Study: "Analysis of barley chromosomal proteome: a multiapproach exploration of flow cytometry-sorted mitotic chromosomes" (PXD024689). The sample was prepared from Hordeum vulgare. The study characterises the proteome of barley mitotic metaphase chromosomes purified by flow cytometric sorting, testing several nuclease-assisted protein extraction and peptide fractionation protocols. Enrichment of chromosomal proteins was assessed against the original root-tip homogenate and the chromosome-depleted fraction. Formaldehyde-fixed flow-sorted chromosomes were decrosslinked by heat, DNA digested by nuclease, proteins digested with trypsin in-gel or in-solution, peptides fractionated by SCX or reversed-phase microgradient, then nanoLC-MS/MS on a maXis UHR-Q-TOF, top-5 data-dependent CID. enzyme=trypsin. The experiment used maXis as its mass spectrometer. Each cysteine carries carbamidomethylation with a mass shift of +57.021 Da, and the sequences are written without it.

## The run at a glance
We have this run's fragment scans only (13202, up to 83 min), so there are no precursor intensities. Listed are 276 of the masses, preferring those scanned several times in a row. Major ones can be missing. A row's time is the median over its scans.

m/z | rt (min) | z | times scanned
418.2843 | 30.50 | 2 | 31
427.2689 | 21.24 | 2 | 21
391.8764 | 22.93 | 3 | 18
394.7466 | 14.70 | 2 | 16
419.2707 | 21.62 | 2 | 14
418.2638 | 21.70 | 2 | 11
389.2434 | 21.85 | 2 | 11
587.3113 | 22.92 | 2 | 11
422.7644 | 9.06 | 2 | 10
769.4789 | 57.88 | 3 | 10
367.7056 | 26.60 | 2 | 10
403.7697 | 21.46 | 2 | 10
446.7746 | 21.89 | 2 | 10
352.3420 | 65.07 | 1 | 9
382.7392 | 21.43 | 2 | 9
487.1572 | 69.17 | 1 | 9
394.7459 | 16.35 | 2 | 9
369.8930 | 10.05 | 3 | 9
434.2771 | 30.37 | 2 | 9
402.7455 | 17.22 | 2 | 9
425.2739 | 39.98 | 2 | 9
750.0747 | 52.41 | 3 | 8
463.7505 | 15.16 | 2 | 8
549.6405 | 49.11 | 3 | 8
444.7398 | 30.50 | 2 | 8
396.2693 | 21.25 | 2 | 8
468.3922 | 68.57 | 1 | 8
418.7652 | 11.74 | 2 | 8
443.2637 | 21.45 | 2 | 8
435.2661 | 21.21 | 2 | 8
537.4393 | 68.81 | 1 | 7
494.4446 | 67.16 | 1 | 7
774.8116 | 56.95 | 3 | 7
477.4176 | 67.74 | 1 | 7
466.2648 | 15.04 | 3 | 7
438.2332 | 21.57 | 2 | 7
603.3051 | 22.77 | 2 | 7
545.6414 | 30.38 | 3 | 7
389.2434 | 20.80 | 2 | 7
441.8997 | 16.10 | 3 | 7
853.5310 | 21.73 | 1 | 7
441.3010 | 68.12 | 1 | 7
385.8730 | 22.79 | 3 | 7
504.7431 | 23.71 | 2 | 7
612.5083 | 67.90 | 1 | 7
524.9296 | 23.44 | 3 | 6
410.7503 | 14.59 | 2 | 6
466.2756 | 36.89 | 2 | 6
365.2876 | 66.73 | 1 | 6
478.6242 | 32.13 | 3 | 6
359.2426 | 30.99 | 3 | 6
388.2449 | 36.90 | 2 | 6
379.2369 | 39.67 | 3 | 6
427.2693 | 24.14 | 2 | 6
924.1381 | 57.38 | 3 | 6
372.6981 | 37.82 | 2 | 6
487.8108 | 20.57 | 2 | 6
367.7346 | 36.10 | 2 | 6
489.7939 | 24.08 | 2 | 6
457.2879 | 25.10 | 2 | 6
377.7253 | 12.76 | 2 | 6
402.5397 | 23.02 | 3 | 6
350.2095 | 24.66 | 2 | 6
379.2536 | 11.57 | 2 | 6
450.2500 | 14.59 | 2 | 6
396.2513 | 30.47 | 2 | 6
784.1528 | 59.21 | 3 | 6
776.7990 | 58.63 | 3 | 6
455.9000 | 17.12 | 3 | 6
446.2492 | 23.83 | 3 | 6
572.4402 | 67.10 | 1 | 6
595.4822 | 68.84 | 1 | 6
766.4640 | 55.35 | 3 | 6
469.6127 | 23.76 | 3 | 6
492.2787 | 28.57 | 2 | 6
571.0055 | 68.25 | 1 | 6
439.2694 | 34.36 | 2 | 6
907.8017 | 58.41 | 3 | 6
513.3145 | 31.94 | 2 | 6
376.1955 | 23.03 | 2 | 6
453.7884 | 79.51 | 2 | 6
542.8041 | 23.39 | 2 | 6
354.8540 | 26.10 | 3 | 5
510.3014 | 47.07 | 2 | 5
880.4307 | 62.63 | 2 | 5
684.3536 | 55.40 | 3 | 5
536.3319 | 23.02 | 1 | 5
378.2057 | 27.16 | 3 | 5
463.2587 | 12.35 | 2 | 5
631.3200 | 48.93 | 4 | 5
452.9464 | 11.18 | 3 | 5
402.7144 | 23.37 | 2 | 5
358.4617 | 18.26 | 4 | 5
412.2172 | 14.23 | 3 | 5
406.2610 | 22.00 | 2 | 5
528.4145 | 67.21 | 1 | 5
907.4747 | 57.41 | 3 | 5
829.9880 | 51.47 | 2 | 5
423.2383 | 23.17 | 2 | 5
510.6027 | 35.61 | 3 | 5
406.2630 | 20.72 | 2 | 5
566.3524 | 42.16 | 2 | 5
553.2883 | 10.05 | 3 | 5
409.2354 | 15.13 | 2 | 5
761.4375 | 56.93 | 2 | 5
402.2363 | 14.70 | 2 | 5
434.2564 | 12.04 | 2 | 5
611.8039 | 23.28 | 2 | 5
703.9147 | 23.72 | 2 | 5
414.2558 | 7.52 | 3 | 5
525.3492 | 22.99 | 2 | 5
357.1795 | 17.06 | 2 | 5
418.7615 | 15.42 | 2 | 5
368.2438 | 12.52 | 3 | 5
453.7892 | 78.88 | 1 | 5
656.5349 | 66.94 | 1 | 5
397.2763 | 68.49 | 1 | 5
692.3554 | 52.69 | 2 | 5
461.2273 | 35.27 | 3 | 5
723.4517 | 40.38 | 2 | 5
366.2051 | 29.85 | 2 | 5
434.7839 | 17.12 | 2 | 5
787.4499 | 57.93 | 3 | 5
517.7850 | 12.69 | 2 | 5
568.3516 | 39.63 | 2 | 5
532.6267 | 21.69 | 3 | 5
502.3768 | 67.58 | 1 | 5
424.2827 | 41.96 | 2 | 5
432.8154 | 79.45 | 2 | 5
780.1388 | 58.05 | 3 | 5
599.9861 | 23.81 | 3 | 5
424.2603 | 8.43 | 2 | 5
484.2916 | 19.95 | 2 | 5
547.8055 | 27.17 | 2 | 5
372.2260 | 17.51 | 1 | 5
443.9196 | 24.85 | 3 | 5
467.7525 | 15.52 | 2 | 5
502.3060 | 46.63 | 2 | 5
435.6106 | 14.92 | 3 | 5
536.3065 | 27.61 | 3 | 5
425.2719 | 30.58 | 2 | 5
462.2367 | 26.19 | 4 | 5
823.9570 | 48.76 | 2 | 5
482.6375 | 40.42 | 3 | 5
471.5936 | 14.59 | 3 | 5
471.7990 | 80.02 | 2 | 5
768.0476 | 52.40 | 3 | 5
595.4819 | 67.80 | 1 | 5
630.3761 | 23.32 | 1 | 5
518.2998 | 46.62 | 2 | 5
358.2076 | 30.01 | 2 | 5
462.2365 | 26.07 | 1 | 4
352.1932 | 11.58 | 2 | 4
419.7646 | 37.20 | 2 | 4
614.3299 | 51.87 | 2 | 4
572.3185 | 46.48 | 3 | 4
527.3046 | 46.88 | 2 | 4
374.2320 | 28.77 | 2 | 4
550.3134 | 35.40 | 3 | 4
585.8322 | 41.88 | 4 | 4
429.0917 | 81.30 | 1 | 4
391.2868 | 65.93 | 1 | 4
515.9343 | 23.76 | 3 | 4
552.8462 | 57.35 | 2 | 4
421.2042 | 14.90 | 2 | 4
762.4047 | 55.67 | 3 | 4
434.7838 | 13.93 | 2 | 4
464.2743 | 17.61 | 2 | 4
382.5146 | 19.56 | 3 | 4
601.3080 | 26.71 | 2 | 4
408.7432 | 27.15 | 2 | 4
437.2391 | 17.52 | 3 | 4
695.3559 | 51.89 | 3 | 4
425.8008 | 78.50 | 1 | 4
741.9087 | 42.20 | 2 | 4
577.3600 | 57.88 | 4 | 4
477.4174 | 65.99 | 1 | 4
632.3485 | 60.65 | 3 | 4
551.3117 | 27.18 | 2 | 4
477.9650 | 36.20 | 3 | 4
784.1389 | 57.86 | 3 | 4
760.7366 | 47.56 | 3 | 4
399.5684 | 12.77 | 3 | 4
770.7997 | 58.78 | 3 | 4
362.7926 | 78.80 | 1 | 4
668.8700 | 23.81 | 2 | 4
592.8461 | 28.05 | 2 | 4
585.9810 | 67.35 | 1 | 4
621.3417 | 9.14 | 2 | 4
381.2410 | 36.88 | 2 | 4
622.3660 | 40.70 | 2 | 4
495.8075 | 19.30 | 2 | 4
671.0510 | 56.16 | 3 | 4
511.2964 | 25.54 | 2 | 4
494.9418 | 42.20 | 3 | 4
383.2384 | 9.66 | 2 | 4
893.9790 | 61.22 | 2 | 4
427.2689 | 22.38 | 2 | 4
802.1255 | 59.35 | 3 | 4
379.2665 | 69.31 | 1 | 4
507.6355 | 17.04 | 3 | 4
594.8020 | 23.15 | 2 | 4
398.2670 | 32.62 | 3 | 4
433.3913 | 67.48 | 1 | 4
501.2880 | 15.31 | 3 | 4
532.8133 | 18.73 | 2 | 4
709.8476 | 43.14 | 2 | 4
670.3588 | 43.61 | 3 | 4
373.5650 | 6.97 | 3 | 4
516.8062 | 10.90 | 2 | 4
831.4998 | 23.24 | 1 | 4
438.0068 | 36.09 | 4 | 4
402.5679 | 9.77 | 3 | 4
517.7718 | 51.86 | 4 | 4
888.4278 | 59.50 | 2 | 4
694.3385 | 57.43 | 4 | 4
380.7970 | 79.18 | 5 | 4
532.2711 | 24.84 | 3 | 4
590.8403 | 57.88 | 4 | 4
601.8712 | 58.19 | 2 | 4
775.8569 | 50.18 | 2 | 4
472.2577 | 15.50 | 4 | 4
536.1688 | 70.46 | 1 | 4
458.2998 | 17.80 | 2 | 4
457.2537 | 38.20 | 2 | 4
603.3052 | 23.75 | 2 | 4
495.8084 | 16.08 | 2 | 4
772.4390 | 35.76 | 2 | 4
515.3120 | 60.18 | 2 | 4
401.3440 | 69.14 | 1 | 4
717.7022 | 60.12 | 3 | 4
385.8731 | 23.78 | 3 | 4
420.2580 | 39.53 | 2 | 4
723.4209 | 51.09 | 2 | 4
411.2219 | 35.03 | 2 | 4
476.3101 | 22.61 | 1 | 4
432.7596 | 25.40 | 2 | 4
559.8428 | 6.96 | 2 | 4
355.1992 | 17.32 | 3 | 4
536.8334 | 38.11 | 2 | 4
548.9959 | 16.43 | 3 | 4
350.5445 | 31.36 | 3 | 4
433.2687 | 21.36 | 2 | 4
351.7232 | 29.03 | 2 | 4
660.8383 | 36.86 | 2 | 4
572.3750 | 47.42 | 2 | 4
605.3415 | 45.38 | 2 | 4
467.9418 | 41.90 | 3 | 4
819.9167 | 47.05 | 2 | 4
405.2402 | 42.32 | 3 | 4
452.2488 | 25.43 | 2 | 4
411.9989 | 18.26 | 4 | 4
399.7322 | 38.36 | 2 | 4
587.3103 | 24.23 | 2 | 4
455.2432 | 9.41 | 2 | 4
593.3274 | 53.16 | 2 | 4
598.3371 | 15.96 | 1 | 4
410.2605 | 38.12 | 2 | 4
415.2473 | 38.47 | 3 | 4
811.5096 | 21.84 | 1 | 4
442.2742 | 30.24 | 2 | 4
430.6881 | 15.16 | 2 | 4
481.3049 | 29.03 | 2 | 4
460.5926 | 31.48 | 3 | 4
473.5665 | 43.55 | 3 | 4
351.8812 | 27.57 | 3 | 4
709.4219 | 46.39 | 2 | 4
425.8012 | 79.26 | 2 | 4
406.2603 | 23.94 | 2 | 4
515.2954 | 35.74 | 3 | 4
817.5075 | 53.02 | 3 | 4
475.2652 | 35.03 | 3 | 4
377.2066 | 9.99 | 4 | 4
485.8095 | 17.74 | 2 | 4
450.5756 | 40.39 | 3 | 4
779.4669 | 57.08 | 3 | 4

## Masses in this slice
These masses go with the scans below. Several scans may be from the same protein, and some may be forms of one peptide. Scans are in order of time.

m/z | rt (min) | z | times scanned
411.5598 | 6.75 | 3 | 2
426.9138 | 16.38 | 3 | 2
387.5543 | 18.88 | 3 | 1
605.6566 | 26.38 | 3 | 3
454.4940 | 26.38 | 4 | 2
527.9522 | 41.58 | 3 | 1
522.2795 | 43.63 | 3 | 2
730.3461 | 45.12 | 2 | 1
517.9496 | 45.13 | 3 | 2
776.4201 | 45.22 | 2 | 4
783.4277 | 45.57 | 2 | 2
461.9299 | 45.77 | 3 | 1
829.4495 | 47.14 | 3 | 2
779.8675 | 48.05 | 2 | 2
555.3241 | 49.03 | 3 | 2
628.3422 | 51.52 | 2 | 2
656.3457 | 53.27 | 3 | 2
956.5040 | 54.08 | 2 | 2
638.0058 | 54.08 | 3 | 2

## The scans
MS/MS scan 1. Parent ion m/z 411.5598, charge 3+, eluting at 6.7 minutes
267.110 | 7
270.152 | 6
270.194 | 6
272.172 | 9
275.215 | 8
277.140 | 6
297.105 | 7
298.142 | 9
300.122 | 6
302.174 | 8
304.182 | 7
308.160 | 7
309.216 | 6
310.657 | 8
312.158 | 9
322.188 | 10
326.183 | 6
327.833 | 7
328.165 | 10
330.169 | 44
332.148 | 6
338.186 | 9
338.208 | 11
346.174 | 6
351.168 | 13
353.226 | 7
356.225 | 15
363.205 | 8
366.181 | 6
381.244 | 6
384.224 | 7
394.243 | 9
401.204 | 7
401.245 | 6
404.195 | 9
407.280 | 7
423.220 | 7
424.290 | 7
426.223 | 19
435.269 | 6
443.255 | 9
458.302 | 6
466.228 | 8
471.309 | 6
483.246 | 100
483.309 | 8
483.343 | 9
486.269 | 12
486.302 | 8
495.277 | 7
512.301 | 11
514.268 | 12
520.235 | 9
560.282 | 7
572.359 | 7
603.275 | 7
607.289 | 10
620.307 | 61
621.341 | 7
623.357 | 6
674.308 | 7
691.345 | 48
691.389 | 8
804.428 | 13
Annotation:
| m/z | ion |
|---|---|
| 426.223 | y4 |
| 483.246 | y5 |
| 620.307 | y6 |
| 310.657 | y6++ |
| 691.345 | y7 |
| 346.174 | y7++ |
| 804.428 | y8 |
| 603.275 | y6-NH3 |
| 298.142 | b3-H2O |
| 312.158 | internal-SEL-H2O |
| 322.188 | internal-LAH |
| 330.169 | internal-SEL |
| 443.255 | internal-SELL |
Leading candidate: VSELLAHGGHGR
Estimated probability: 90%
Protein: Predicted protein (LOC123443029, F2CRD6)

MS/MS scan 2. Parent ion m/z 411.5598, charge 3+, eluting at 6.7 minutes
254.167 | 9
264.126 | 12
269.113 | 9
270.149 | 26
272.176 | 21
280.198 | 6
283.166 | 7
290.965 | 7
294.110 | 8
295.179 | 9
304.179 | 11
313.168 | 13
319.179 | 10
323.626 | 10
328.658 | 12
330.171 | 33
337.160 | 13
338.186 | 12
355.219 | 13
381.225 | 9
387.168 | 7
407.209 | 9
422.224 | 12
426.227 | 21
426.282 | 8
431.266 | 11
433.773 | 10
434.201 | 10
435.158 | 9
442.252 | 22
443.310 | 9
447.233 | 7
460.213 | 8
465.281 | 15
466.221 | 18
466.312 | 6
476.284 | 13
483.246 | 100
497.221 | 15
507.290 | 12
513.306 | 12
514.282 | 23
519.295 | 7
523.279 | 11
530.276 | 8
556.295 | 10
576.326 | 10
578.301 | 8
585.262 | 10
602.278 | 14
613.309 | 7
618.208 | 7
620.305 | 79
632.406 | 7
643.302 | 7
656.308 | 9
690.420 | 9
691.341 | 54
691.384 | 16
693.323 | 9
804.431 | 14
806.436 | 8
The same precursor as scan 1 and at about the same time. The peaks in common include scan 1's y4, y5, y6, y7 and y8.
Annotation:
| m/z | ion |
|---|---|
| 426.227 | y4 |
| 483.246 | y5 |
| 620.305 | y6 |
| 691.341 | y7 |
| 804.431 | y8 |
| 466.221 | y5-NH3 |
| 330.171 | internal-SEL |
Leading candidate: VSELLAHGGHGR
Estimated probability: 90%
Protein: Predicted protein (LOC123443029, F2CRD6)

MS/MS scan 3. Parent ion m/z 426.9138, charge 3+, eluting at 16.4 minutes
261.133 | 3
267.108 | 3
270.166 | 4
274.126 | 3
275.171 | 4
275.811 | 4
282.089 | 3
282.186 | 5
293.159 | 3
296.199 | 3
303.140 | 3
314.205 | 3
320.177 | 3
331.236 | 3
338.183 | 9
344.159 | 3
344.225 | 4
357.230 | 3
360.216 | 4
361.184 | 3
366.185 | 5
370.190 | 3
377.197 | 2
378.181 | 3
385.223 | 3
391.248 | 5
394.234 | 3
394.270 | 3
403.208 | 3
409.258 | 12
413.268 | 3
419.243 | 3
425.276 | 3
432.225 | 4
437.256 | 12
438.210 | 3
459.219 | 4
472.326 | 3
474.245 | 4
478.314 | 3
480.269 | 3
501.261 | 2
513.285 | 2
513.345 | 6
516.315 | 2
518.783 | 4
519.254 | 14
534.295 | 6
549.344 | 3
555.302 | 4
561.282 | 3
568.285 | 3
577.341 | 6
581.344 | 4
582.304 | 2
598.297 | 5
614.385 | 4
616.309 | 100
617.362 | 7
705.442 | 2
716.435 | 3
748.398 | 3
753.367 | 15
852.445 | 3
Annotation:
| m/z | ion |
|---|---|
| 361.184 | y3 |
| 432.225 | y4 |
| 519.254 | y5 |
| 616.309 | y6 |
| 753.367 | y7 |
| 852.445 | y8 |
| 344.159 | y3-NH3 |
| 598.297 | y6-H2O |
| 338.183 | internal-TVH |
| 437.256 | internal-VTVH |
Leading candidate: LIVTVHPSAGER
Estimated probability: 99%
Protein: Cysteine synthase (F2DSX3)

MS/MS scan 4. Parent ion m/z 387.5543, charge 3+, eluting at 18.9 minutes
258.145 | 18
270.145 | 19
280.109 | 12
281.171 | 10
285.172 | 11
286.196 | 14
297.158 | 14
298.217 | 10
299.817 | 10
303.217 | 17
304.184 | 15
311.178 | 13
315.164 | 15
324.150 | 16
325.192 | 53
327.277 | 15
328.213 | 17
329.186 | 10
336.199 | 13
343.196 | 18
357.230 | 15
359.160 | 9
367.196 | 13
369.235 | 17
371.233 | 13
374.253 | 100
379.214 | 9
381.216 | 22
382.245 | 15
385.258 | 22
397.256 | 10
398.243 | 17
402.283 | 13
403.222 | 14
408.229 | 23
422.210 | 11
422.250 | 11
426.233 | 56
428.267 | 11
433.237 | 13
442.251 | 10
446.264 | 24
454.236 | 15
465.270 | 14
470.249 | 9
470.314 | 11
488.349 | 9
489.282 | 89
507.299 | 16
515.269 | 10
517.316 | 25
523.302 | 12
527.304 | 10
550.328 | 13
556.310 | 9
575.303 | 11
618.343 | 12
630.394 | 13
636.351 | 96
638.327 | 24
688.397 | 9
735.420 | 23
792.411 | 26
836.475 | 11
Annotation:
| m/z | ion |
|---|---|
| 303.217 | y2 |
| 374.253 | y3 |
| 489.282 | y4 |
| 636.351 | y5 |
| 735.420 | y6 |
| 836.475 | y7 |
| 325.192 | b3 |
| 426.233 | b4 |
| 357.230 | y3-NH3 |
| 618.343 | y5-H2O |
| 523.302 | y9-H2O++ |
| 408.229 | b4-H2O |
| 507.299 | b5-H2O |
| 398.243 | a4 |
| 329.186 | internal-INT |
Leading candidate: PINTVFDAKR
Estimated probability: 99%
Protein: Heat shock cognate 70 kDa protein (LOC123402646, A0A8I7BHK8)

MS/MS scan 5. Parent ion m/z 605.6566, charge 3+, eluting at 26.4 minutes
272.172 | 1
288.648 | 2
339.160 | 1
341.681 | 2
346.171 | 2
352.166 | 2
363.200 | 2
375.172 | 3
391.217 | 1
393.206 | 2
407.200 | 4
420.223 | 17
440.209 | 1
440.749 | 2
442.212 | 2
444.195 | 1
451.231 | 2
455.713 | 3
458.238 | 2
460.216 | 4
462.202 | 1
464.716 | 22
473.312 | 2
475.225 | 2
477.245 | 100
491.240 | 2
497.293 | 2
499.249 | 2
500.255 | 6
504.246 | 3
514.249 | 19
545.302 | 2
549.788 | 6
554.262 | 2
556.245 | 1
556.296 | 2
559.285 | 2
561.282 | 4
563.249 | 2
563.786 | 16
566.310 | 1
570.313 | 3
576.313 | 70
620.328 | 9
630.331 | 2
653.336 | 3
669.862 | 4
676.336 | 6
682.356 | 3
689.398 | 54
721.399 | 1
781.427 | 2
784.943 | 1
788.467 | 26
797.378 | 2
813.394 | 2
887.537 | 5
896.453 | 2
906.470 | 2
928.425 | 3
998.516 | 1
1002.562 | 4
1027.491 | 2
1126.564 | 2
Annotation:
| m/z | ion |
|---|---|
| 363.200 | y3 |
| 420.223 | y4 |
| 477.245 | y5 |
| 576.313 | y6 |
| 689.398 | y7 |
| 788.467 | y8 |
| 887.537 | y9 |
| 1002.562 | y10 |
| 570.313 | y11++ |
| 784.943 | y15++ |
| 375.172 | b3 |
| 462.202 | b4 |
| 563.249 | b5 |
| 676.336 | b6 |
| 813.394 | b7 |
| 407.200 | b7++ |
| 928.425 | b8 |
| 464.716 | b8++ |
| 1027.491 | b9 |
| 514.249 | b9++ |
| 1126.564 | b10 |
| 563.786 | b10++ |
| 620.328 | b11++ |
| 669.862 | b12++ |
| 346.171 | y3-NH3 |
| 460.216 | y5-NH3 |
| 559.285 | y6-NH3 |
| 444.195 | b4-H2O |
| 455.713 | b8-H2O++ |
| 352.166 | internal-HDV |
| 451.231 | internal-HDVV |
Leading candidate: MDKSTIHDVVLVGGSTR
Estimated probability: 99%
Protein: a variant or close relative of Heat shock cognate 70 kDa protein (LOC123402646, A0A8I7BHK8)

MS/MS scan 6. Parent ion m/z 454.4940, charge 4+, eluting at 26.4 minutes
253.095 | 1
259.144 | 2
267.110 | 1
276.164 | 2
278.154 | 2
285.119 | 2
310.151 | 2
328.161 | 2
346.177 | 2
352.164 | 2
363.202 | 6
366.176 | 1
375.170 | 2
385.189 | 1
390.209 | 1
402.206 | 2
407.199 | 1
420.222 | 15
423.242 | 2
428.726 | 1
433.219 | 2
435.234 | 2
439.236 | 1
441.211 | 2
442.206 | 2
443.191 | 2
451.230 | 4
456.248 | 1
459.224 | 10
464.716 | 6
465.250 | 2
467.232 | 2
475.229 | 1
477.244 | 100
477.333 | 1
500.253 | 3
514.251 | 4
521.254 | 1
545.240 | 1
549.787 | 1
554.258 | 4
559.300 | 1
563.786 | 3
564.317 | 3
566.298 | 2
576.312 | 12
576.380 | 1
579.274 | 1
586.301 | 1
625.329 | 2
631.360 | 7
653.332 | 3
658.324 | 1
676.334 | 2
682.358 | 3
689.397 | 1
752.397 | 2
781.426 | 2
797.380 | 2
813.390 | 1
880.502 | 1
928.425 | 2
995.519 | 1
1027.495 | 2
Same neutral mass as scan 5, in a different charge state and at about the same time. The peaks in common include scan 5's b9, b9++, b10++, y3, y4, y5, y6 and y7.
Annotation:
| m/z | ion |
|---|---|
| 276.164 | y2 |
| 363.202 | y3 |
| 420.222 | y4 |
| 477.244 | y5 |
| 576.312 | y6 |
| 689.397 | y7 |
| 375.170 | b3 |
| 676.334 | b6 |
| 813.390 | b7 |
| 407.199 | b7++ |
| 928.425 | b8 |
| 464.716 | b8++ |
| 310.151 | b8+++ |
| 1027.495 | b9 |
| 514.251 | b9++ |
| 563.786 | b10++ |
| 259.144 | y2-NH3 |
| 346.177 | y3-NH3 |
| 402.206 | y4-H2O |
| 545.240 | b5-H2O |
| 658.324 | b6-H2O |
| 253.095 | internal-HD |
| 352.164 | internal-HDV |
| 366.176 | internal-IHD |
| 451.230 | internal-HDVV |
| 465.250 | internal-IHDV |
Leading candidate: MDKSTIHDVVLVGGSTR
Estimated probability: 99%
Protein: a variant or close relative of Heat shock cognate 70 kDa protein (LOC123402646, A0A8I7BHK8)

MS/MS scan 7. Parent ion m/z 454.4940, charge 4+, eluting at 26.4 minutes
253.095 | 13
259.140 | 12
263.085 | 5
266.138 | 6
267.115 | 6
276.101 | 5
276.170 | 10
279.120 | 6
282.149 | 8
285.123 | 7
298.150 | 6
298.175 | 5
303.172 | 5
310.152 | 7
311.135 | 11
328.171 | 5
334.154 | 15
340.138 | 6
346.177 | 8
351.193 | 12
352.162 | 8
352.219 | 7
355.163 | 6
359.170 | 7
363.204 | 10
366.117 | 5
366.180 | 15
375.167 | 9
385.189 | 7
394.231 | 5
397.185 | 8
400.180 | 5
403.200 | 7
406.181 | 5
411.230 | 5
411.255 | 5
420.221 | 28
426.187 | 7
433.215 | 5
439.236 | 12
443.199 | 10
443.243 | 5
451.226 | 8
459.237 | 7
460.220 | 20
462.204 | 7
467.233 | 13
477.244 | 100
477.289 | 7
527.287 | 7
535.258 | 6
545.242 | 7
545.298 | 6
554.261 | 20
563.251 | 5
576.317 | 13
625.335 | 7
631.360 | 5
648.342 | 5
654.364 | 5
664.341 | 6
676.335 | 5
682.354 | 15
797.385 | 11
The same precursor as scan 6 and at about the same time. Shared peaks include that scan's b3, b6, y2, y3, y4, y5 and y6.
Annotation:
| m/z | ion |
|---|---|
| 276.170 | y2 |
| 363.204 | y3 |
| 420.221 | y4 |
| 477.244 | y5 |
| 576.317 | y6 |
| 375.167 | b3 |
| 462.204 | b4 |
| 563.251 | b5 |
| 676.335 | b6 |
| 259.140 | y2-NH3 |
| 346.177 | y3-NH3 |
| 403.200 | y4-NH3 |
| 459.237 | y5-H2O |
| 460.220 | y5-NH3 |
| 545.242 | b5-H2O |
| 535.258 | a5 |
| 648.342 | a6 |
| 253.095 | internal-HD |
| 352.162 | internal-HDV |
| 366.180 | internal-IHD |
Leading candidate: MDKSTIHDVVLVGGSTR
Estimated probability: 99%
Protein: a variant or close relative of Heat shock cognate 70 kDa protein (LOC123402646, A0A8I7BHK8)

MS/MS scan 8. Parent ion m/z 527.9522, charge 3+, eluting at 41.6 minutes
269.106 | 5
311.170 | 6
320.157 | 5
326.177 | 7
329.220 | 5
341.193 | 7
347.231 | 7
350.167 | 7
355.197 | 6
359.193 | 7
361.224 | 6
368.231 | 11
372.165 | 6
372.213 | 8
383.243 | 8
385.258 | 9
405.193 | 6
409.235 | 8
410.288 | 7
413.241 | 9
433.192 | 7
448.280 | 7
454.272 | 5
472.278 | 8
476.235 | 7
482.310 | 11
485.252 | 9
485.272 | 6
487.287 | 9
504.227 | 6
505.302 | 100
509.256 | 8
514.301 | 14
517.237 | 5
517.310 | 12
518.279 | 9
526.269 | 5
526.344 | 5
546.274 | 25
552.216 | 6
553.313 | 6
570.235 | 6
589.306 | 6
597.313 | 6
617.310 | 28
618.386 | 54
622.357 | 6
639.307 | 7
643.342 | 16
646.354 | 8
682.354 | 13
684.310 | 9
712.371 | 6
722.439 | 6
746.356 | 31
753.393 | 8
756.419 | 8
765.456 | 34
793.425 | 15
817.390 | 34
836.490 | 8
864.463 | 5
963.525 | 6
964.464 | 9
Annotation:
| m/z | ion |
|---|---|
| 347.231 | y3 |
| 448.280 | y4 |
| 505.302 | y5 |
| 618.386 | y6 |
| 765.456 | y7 |
| 836.490 | y8 |
| 433.192 | b3 |
| 546.274 | b4 |
| 617.310 | b5 |
| 746.356 | b6 |
| 817.390 | b7 |
| 964.464 | b8 |
| 329.220 | y3-H2O |
| 487.287 | y5-H2O |
| 553.313 | b5-CH4SO |
| 682.354 | b6-CH4SO |
| 753.393 | b7-CH4SO |
| 405.193 | a3 |
| 518.279 | a4 |
| 359.193 | internal-GTTV |
Leading candidate: M[Oxidation]REIAEAFLGTTVK
Estimated probability: 99%
Protein: Heat shock cognate 70 kDa protein (LOC123402646, A0A8I7BHK8)

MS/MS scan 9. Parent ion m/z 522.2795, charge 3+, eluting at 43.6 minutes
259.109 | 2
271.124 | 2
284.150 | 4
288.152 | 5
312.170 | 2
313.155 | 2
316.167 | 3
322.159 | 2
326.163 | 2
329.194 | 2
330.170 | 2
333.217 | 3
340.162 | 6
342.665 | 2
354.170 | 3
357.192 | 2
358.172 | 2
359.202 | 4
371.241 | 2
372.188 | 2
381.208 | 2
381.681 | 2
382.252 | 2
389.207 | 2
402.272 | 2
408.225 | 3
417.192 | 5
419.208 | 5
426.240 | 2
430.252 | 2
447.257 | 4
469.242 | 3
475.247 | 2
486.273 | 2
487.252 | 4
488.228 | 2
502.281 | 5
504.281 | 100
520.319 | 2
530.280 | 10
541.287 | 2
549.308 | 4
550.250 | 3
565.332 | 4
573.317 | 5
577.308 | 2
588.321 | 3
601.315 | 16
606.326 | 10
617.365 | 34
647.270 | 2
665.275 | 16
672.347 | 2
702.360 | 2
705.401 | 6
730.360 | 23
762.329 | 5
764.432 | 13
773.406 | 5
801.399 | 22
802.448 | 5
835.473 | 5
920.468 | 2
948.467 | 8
Annotation:
| m/z | ion |
|---|---|
| 333.217 | y3 |
| 447.257 | y4 |
| 504.281 | y5 |
| 617.365 | y6 |
| 764.432 | y7 |
| 835.473 | y8 |
| 288.152 | b2 |
| 417.192 | b3 |
| 530.280 | b4 |
| 601.315 | b5 |
| 730.360 | b6 |
| 801.399 | b7 |
| 948.467 | b8 |
| 486.273 | y5-H2O |
| 487.252 | y5-NH3 |
| 271.124 | b2-NH3 |
| 502.281 | a4 |
| 573.317 | a5 |
| 702.360 | a6 |
| 773.406 | a7 |
| 920.468 | a8 |
| 358.172 | internal-GNSV |
| 372.188 | internal-LGNS |
Leading candidate: MREIAEAFLGNSVK
Estimated probability: 99%
Protein: a variant or close relative of Heat shock cognate 70 kDa protein (LOC123402646, A0A8I7BHK8)

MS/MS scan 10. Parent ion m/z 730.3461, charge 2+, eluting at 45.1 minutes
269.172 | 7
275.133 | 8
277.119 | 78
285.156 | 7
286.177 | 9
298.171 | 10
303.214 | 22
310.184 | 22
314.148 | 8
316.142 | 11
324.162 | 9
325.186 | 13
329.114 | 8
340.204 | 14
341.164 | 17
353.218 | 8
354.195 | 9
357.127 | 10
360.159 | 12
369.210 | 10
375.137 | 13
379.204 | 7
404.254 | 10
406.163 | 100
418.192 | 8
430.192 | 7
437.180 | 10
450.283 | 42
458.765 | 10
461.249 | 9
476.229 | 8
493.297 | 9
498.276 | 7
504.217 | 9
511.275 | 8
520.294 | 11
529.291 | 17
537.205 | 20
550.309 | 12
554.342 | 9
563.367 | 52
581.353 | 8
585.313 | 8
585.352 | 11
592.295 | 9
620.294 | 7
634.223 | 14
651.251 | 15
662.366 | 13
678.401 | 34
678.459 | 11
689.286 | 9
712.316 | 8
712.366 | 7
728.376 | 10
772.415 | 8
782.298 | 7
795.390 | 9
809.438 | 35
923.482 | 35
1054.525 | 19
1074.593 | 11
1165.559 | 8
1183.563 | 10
Annotation:
| m/z | ion |
|---|---|
| 303.214 | y2 |
| 450.283 | y3 |
| 563.367 | y4 |
| 678.401 | y5 |
| 809.438 | y6 |
| 923.482 | y7 |
| 1054.525 | y8 |
| 1183.563 | y9 |
| 592.295 | y9++ |
| 277.119 | b2 |
| 406.163 | b3 |
| 537.205 | b4 |
| 651.251 | b5 |
| 782.298 | b6 |
| 1165.559 | y9-H2O |
| 634.223 | b5-NH3 |
| 357.127 | internal-EMN-H2O |
| 360.159 | internal-MDL |
| 375.137 | internal-EMN |
Leading candidate: FEEMNMDLFRK
Estimated probability: 99%
Protein: Heat shock cognate 70 kDa protein (LOC123402646, A0A8I7BHK8)

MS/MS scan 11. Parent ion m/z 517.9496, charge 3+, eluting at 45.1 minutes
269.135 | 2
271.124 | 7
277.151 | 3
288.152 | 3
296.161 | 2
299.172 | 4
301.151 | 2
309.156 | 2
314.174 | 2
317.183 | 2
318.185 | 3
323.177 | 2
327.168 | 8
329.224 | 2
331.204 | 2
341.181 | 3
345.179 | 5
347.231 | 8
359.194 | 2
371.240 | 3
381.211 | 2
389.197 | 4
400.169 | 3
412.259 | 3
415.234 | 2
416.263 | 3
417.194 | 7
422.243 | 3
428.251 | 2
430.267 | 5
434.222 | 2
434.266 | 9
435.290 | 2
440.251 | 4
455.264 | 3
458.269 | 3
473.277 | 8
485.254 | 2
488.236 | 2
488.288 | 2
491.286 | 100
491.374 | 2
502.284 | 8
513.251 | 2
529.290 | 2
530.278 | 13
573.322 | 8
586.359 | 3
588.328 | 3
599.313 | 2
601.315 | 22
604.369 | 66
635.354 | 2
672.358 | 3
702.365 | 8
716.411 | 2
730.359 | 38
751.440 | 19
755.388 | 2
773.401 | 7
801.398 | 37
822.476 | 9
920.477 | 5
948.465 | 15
Annotation:
| m/z | ion |
|---|---|
| 347.231 | y3 |
| 434.266 | y4 |
| 491.286 | y5 |
| 604.369 | y6 |
| 751.440 | y7 |
| 822.476 | y8 |
| 288.152 | b2 |
| 417.194 | b3 |
| 530.278 | b4 |
| 601.315 | b5 |
| 730.359 | b6 |
| 801.398 | b7 |
| 948.465 | b8 |
| 329.224 | y3-H2O |
| 473.277 | y5-H2O |
| 586.359 | y6-H2O |
| 271.124 | b2-NH3 |
| 400.169 | b3-NH3 |
| 513.251 | b4-NH3 |
| 389.197 | a3 |
| 502.284 | a4 |
| 573.322 | a5 |
| 702.365 | a6 |
| 773.401 | a7 |
| 920.477 | a8 |
| 296.161 | internal-EIA-H2O |
| 314.174 | internal-EIA |
| 318.185 | internal-FLG |
| 345.179 | internal-GSTV |
| 359.194 | internal-LGST |
Leading candidate: MREIAEAFLGSTVK
Estimated probability: 99%
Protein: a variant or close relative of Heat shock cognate 70 kDa protein (LOC123402646, A0A8I7BHK8)

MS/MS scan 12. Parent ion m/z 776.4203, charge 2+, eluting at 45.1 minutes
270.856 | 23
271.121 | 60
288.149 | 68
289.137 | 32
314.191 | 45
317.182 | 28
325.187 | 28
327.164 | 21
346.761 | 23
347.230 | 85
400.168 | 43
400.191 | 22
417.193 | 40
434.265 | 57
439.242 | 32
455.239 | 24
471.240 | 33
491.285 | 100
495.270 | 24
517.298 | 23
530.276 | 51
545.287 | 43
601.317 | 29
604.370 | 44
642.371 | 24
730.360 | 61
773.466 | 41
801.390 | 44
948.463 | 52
Same neutral mass as scan 11, at another charge and at about the same time. Recurring here: scan 11's b5, b6, b7, b8, y3, y4, y5 and y6.
Annotation:
| m/z | ion |
|---|---|
| 347.230 | y3 |
| 434.265 | y4 |
| 491.285 | y5 |
| 604.370 | y6 |
| 288.149 | b2 |
| 417.193 | b3 |
| 530.276 | b4 |
| 601.317 | b5 |
| 730.360 | b6 |
| 801.390 | b7 |
| 948.463 | b8 |
| 271.121 | b2-NH3 |
| 400.168 | b3-NH3 |
Leading candidate: MREIAEAFLGSTVK
Estimated probability: 99%
Protein: a variant or close relative of Heat shock cognate 70 kDa protein (LOC123402646, A0A8I7BHK8)

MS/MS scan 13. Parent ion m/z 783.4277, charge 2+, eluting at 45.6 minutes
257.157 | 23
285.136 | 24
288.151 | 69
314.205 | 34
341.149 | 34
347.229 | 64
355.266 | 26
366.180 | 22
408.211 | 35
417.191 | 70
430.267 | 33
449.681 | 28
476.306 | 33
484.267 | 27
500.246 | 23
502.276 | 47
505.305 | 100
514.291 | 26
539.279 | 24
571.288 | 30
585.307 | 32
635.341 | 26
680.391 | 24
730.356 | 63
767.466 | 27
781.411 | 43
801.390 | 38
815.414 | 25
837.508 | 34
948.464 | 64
Compared with scan 8, the neutral mass is about 15.99 Da lighter. The peaks in common include that scan's y3 and y5. Moved by the same mass: scan 8's b3 to 417.191, b6 to 730.356, b7 to 801.390, b8 to 948.464.
Annotation:
| m/z | ion |
|---|---|
| 347.229 | y3 |
| 505.305 | y5 |
| 288.151 | b2 |
| 417.191 | b3 |
| 730.356 | b6 |
| 801.390 | b7 |
| 948.464 | b8 |
| 430.267 | y4-H2O |
Leading candidate: MREIAEAFLGTTVK
Estimated probability: 99%
Protein: Heat shock cognate 70 kDa protein (LOC123402646, A0A8I7BHK8)

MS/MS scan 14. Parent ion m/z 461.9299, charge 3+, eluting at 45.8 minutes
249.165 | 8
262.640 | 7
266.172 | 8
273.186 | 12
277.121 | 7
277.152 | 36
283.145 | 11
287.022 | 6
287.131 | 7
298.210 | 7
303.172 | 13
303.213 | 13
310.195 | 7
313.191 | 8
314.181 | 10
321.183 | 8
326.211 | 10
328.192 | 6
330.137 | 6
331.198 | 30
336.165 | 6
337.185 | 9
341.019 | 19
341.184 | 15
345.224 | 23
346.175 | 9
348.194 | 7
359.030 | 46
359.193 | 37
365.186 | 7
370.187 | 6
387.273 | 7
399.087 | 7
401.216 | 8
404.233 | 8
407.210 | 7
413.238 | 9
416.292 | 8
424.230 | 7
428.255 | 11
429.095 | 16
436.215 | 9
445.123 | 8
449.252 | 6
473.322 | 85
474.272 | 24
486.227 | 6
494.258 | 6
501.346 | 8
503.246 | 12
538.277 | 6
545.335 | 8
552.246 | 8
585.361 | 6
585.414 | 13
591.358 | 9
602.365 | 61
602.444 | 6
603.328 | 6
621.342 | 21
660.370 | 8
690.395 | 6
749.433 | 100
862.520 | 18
Annotation:
| m/z | ion |
|---|---|
| 303.213 | y2 |
| 416.292 | y3 |
| 473.322 | y4 |
| 602.365 | y5 |
| 749.433 | y6 |
| 862.520 | y7 |
| 277.152 | b2 |
| 346.175 | b3-H2O |
| 359.193 | internal-LSSA |
Leading candidate: YLSSALFEGLRK
Estimated probability: 99%
Protein: Cysteine synthase (F2DSX3)

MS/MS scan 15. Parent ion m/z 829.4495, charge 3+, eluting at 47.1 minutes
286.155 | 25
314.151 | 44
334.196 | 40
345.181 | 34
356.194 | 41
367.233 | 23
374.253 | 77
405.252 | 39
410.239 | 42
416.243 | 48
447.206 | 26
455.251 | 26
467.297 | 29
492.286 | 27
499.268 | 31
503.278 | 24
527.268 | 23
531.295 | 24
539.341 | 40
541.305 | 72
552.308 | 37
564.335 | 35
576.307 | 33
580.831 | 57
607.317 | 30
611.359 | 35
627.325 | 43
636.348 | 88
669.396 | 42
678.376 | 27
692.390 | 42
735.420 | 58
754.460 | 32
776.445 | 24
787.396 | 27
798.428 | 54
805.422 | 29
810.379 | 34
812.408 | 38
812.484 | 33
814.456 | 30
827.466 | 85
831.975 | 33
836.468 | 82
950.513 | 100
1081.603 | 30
Against scan 4, this peptide measures about 1325.69 Da heavier. The peaks in common include scan 4's y3, y5, y6 and y7.
Annotation:
| m/z | ion |
|---|---|
| 374.253 | y3 |
| 636.348 | y5 |
| 735.420 | y6 |
| 836.468 | y7 |
| 950.513 | y8 |
| 580.831 | y10++ |
| 541.305 | b6 |
| 669.396 | b7 |
| 1081.603 | b11 |
Leading candidate: LIGDAAKNQVAMNPINTVFDAKR
Estimated probability: 90%
Protein: Heat shock cognate 70 kDa protein (LOC123402646, A0A8I7BHK8)

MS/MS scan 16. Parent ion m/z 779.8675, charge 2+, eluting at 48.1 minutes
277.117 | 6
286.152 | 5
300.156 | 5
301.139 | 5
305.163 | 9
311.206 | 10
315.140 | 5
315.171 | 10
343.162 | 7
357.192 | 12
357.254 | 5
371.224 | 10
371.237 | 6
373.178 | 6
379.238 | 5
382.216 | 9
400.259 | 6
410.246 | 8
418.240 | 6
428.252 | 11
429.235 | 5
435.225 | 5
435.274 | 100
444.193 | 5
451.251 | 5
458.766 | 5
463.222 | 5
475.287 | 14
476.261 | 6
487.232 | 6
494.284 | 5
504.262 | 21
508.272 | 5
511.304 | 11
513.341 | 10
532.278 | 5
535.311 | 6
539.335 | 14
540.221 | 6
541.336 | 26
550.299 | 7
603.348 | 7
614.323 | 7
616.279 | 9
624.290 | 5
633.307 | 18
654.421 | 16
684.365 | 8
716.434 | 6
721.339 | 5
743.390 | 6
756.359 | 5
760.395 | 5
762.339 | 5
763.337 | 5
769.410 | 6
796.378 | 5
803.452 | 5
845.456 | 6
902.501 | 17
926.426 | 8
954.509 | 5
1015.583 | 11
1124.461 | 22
Annotation:
| m/z | ion |
|---|---|
| 435.274 | y3 |
| 550.299 | y4 |
| 926.426 | y7 |
| 504.262 | b4 |
| 633.307 | b5 |
| 1124.461 | b9 |
| 305.163 | y2-NH3 |
| 418.240 | y3-NH3 |
| 487.232 | b4-NH3 |
| 616.279 | b5-NH3 |
Leading candidate: ARFEEMNMDLFR
Estimated probability: 90%
Protein: Heat shock cognate 70 kDa protein (LOC123402646, A0A8I7BHK8)

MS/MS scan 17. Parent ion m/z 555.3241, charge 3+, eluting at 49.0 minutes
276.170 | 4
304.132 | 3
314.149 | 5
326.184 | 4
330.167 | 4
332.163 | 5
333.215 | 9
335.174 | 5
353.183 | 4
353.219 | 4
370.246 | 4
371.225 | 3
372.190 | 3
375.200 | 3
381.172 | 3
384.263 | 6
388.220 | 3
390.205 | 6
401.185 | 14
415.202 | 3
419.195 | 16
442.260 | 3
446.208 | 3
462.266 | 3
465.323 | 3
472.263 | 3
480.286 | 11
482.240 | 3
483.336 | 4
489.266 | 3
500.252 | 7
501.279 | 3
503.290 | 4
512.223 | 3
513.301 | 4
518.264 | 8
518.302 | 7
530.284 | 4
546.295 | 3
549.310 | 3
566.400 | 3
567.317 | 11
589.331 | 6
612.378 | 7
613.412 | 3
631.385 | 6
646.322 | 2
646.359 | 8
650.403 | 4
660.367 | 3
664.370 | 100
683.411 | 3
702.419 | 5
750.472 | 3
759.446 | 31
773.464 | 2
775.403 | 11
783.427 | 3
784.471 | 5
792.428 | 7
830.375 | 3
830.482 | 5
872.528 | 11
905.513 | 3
Annotation:
| m/z | ion |
|---|---|
| 333.215 | y3 |
| 480.286 | y4 |
| 567.317 | y5 |
| 664.370 | y6 |
| 792.428 | y7 |
| 905.513 | y8 |
| 370.246 | b4 |
| 483.336 | b5 |
| 612.378 | b6 |
| 759.446 | b7 |
| 872.528 | b8 |
| 646.359 | y6-H2O |
| 775.403 | y7-NH3 |
| 353.219 | b4-NH3 |
| 465.323 | b5-H2O |
| 371.225 | b7-H2O++ |
| 332.163 | internal-PSF |
| 384.263 | internal-AAKL |
| 390.205 | internal-LEF |
| 419.195 | internal-PSFS |
| 503.290 | internal-LEFL |
| 518.264 | internal-EFLQ |
| 518.302 | internal-KLEF |
Leading candidate: VAAKLEFLQPSFSVK
Estimated probability: 99%
Protein: Cysteine synthase (F2DSX3)

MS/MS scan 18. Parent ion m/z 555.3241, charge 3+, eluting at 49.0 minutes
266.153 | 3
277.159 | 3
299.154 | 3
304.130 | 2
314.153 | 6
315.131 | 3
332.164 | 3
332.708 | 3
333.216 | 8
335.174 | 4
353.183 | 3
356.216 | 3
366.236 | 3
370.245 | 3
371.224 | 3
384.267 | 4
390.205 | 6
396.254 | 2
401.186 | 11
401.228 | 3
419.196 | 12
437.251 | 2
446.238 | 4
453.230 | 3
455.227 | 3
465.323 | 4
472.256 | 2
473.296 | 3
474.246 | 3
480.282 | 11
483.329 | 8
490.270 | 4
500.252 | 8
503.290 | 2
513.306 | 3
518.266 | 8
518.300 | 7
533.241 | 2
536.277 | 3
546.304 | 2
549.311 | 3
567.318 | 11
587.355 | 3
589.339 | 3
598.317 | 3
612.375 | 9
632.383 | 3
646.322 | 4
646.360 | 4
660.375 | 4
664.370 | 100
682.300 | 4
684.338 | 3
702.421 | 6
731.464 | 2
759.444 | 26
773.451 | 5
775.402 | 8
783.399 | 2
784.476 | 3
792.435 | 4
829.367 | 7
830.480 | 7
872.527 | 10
Same precursor as scan 17 and at about the same time. Recurring here: scan 17's b6, b7, b8, y3, y4, y5, y6 and y7.
Annotation:
| m/z | ion |
|---|---|
| 333.216 | y3 |
| 480.282 | y4 |
| 567.318 | y5 |
| 664.370 | y6 |
| 792.435 | y7 |
| 370.245 | b4 |
| 483.329 | b5 |
| 612.375 | b6 |
| 759.444 | b7 |
| 872.527 | b8 |
| 646.360 | y6-H2O |
| 775.402 | y7-NH3 |
| 465.323 | b5-H2O |
| 371.224 | b7-H2O++ |
| 549.311 | p-H2O+++ |
| 314.153 | internal-PSF-H2O |
| 332.164 | internal-PSF |
| 390.205 | internal-LEF |
| 419.196 | internal-PSFS |
| 503.290 | internal-LEFL |
| 518.266 | internal-EFLQ |
| 518.300 | internal-KLEF |
Leading candidate: VAAKLEFLQPSFSVK
Estimated probability: 99%
Protein: Cysteine synthase (F2DSX3)

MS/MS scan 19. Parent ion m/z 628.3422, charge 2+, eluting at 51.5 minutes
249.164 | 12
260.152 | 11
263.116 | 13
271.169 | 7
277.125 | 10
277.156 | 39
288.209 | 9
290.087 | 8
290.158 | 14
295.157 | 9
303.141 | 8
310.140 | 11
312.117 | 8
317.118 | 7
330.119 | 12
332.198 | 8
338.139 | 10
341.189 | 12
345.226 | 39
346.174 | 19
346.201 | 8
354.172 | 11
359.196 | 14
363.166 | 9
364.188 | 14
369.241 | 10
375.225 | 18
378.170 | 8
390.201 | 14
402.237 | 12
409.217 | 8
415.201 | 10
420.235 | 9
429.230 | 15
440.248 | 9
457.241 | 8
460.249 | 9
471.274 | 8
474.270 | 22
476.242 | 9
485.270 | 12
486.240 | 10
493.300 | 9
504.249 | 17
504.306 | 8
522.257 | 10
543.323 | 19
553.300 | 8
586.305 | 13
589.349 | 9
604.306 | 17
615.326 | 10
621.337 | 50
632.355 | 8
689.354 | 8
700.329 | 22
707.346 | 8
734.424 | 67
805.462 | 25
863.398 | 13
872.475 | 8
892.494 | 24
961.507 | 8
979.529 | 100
Compared with scan 14, this peptide measures about 128.10 Da lighter. Shared peaks include scan 14's b2. Moved by the same mass: scan 14's y4 to 345.226 (y3 here), y5 to 474.270 (y4 here), y6 to 621.337 (y5 here), y7 to 734.424 (y6 here).
Annotation:
| m/z | ion |
|---|---|
| 288.209 | y2 |
| 345.226 | y3 |
| 474.270 | y4 |
| 621.337 | y5 |
| 734.424 | y6 |
| 805.462 | y7 |
| 892.494 | y8 |
| 979.529 | y9 |
| 277.156 | b2 |
| 364.188 | b3 |
| 522.257 | b5 |
| 457.241 | y4-NH3 |
| 604.306 | y5-NH3 |
| 961.507 | y9-H2O |
| 346.174 | b3-H2O |
| 504.249 | b5-H2O |
| 249.164 | a2 |
| 332.198 | internal-ALF |
| 359.196 | internal-LSSA |
Leading candidate: YLSSALFEGLR
Estimated probability: 99%
Protein: Cysteine synthase (F2DSX3)

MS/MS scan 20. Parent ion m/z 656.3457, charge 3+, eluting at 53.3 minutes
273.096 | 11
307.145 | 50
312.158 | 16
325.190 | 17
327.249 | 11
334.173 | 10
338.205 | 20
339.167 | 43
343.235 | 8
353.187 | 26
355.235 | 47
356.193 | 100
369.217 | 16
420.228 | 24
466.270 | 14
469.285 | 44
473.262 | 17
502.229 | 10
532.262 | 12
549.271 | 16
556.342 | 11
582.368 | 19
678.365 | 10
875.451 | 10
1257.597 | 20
Annotation:
| m/z | ion |
|---|---|
| 307.145 | y2 |
| 420.228 | y3 |
| 549.271 | y4 |
| 1257.597 | y10 |
| 356.193 | b3 |
| 469.285 | b4 |
| 582.368 | b5 |
| 339.167 | b3-NH3 |
| 355.235 | internal-QLL |
Leading candidate: VQQLLQDFFNGKELCK
Estimated probability: 90%
Protein: Heat shock cognate 70 kDa protein (LOC123402646, A0A8I7BHK8)

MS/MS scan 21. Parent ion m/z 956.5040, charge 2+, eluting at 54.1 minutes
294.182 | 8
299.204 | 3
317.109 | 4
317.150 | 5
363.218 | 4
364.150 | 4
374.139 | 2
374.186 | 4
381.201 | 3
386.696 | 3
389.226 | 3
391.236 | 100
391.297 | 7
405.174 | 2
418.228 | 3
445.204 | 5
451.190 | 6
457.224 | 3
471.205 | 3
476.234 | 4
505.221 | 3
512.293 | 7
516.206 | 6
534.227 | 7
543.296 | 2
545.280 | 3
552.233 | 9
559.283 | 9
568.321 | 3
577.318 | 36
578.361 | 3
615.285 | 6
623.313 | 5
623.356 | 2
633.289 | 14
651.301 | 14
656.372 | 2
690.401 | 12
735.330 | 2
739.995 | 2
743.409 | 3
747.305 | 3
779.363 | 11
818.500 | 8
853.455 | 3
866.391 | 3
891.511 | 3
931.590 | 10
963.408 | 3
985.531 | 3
Annotation:
| m/z | ion |
|---|---|
| 294.182 | y2 |
| 391.236 | y3 |
| 577.318 | y4 |
| 690.401 | y5 |
| 818.500 | y6 |
| 931.590 | y7 |
| 364.150 | b3 |
| 451.190 | b4 |
| 552.233 | b5 |
| 651.301 | b6 |
| 779.363 | b7 |
| 866.391 | b8 |
| 534.227 | b5-H2O |
| 633.289 | b6-H2O |
| 963.408 | b9-H2O |
Leading candidate: FTDSTVQSDIKLWPFK
Estimated probability: 99%
Protein: Heat shock cognate 70 kDa protein (LOC123402646, A0A8I7BHK8)

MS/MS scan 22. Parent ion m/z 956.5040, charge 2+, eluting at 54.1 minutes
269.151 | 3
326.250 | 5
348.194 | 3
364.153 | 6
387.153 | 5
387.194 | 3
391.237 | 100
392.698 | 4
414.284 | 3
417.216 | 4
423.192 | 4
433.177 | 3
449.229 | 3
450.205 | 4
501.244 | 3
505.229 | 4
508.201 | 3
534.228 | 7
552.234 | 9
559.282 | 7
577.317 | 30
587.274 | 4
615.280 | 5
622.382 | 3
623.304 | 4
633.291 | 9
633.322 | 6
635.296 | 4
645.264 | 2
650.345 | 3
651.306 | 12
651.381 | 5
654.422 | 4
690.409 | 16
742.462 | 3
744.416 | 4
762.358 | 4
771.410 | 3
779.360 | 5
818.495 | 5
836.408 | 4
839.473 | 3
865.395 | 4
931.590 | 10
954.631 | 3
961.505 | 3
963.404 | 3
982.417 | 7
The same precursor as scan 21 and at about the same time. Shared peaks include that scan's b5, b6, b7, y3, y4, y5, y6 and y7.
Annotation:
| m/z | ion |
|---|---|
| 391.237 | y3 |
| 577.317 | y4 |
| 690.409 | y5 |
| 818.495 | y6 |
| 931.590 | y7 |
| 364.153 | b3 |
| 552.234 | b5 |
| 651.306 | b6 |
| 779.360 | b7 |
| 433.177 | b4-H2O |
| 534.228 | b5-H2O |
| 633.291 | b6-H2O |
| 963.404 | b9-H2O |
| 623.304 | a6 |
Leading candidate: FTDSTVQSDIKLWPFK
Estimated probability: 99%
Protein: Heat shock cognate 70 kDa protein (LOC123402646, A0A8I7BHK8)

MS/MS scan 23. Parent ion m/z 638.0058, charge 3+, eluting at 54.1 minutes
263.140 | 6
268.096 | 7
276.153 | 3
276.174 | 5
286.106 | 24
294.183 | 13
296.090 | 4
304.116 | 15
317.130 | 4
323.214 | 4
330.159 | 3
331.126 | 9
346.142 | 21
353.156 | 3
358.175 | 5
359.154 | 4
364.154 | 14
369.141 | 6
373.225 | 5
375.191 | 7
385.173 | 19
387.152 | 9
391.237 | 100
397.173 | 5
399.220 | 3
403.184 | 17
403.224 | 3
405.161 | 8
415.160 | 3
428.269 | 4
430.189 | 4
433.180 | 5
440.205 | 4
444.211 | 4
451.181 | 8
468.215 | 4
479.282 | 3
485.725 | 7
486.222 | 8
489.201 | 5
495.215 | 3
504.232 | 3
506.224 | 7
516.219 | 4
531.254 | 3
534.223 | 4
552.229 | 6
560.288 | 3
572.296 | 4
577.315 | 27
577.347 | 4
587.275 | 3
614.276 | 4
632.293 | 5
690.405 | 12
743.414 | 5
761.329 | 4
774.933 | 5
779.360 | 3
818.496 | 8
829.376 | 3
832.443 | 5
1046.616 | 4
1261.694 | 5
Same neutral mass as scan 21, at another charge and at about the same time. The peaks in common include scan 21's b4, b5, b7, y2, y3, y4, y5 and y6.
Annotation:
| m/z | ion |
|---|---|
| 294.183 | y2 |
| 391.237 | y3 |
| 577.315 | y4 |
| 690.405 | y5 |
| 818.496 | y6 |
| 1046.616 | y8 |
| 1261.694 | y10 |
| 774.933 | y13++ |
| 832.443 | y14++ |
| 364.154 | b3 |
| 451.181 | b4 |
| 552.229 | b5 |
| 779.360 | b7 |
| 276.174 | y2-H2O |
| 373.225 | y3-H2O |
| 560.288 | y4-NH3 |
| 346.142 | b3-H2O |
| 433.180 | b4-H2O |
| 534.223 | b5-H2O |
| 286.106 | internal-TDS-H2O |
| 304.116 | internal-TDS |
| 331.126 | internal-QSD |
| 403.184 | internal-DSTV |
| 405.161 | internal-TDST |
| 428.269 | internal-KLW |
| 444.211 | internal-QSDI |
Leading candidate: FTDSTVQSDIKLWPFK
Estimated probability: 99%
Protein: Heat shock cognate 70 kDa protein (LOC123402646, A0A8I7BHK8)

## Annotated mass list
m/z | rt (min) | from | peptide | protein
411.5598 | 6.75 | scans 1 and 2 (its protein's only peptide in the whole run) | VSELLAHGGHGR | Predicted protein (F2CRD6) (rests on one peptide)
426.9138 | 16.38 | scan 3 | LIVTVHPSAGER | Cysteine synthase (F2DSX3)
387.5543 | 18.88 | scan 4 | PINTVFDAKR | Heat shock cognate 70 kDa protein (A0A8I7BHK8)
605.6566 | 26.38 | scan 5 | MDKSTIHDVVLVGGSTR | a variant or close relative of Heat shock cognate 70 kDa protein (A0A8I7BHK8)
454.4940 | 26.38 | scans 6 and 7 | MDKSTIHDVVLVGGSTR | a variant or close relative of Heat shock cognate 70 kDa protein (A0A8I7BHK8)
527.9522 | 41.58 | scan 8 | M[Oxidation]REIAEAFLGTTVK | Heat shock cognate 70 kDa protein (A0A8I7BHK8)
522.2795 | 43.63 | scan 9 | MREIAEAFLGNSVK | a variant or close relative of Heat shock cognate 70 kDa protein (A0A8I7BHK8)
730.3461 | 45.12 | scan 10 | FEEMNMDLFRK | Heat shock cognate 70 kDa protein (A0A8I7BHK8)
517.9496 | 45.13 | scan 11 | MREIAEAFLGSTVK | a variant or close relative of Heat shock cognate 70 kDa protein (A0A8I7BHK8)
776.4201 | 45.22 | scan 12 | MREIAEAFLGSTVK | a variant or close relative of Heat shock cognate 70 kDa protein (A0A8I7BHK8)
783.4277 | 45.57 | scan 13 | MREIAEAFLGTTVK | Heat shock cognate 70 kDa protein (A0A8I7BHK8)
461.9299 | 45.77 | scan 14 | YLSSALFEGLRK | Cysteine synthase (F2DSX3)
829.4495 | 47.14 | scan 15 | LIGDAAKNQVAMNPINTVFDAKR | Heat shock cognate 70 kDa protein (A0A8I7BHK8)
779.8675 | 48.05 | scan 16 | ARFEEMNMDLFR | Heat shock cognate 70 kDa protein (A0A8I7BHK8)
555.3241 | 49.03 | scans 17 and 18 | VAAKLEFLQPSFSVK | Cysteine synthase (F2DSX3)
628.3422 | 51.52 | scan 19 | YLSSALFEGLR | Cysteine synthase (F2DSX3)
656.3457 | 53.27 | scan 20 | VQQLLQDFFNGKELCK | Heat shock cognate 70 kDa protein (A0A8I7BHK8)
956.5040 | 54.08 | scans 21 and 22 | FTDSTVQSDIKLWPFK | Heat shock cognate 70 kDa protein (A0A8I7BHK8)
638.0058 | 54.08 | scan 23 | FTDSTVQSDIKLWPFK | Heat shock cognate 70 kDa protein (A0A8I7BHK8)

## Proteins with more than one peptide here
- Scans 3, 14, 17, 18 and 19: 4 peptides of Cysteine synthase (F2DSX3). These scans cover residues 81-95 and 339-362 of its 373 residues.
- Scans 4, 5, 6, 7, 8, 9, 10, 11, 12, 13, 15, 16, 20, 21, 22 and 23: 10 peptides of Heat shock cognate 70 kDa protein (LOC123402646, A0A8I7BHK8) or of its close relatives.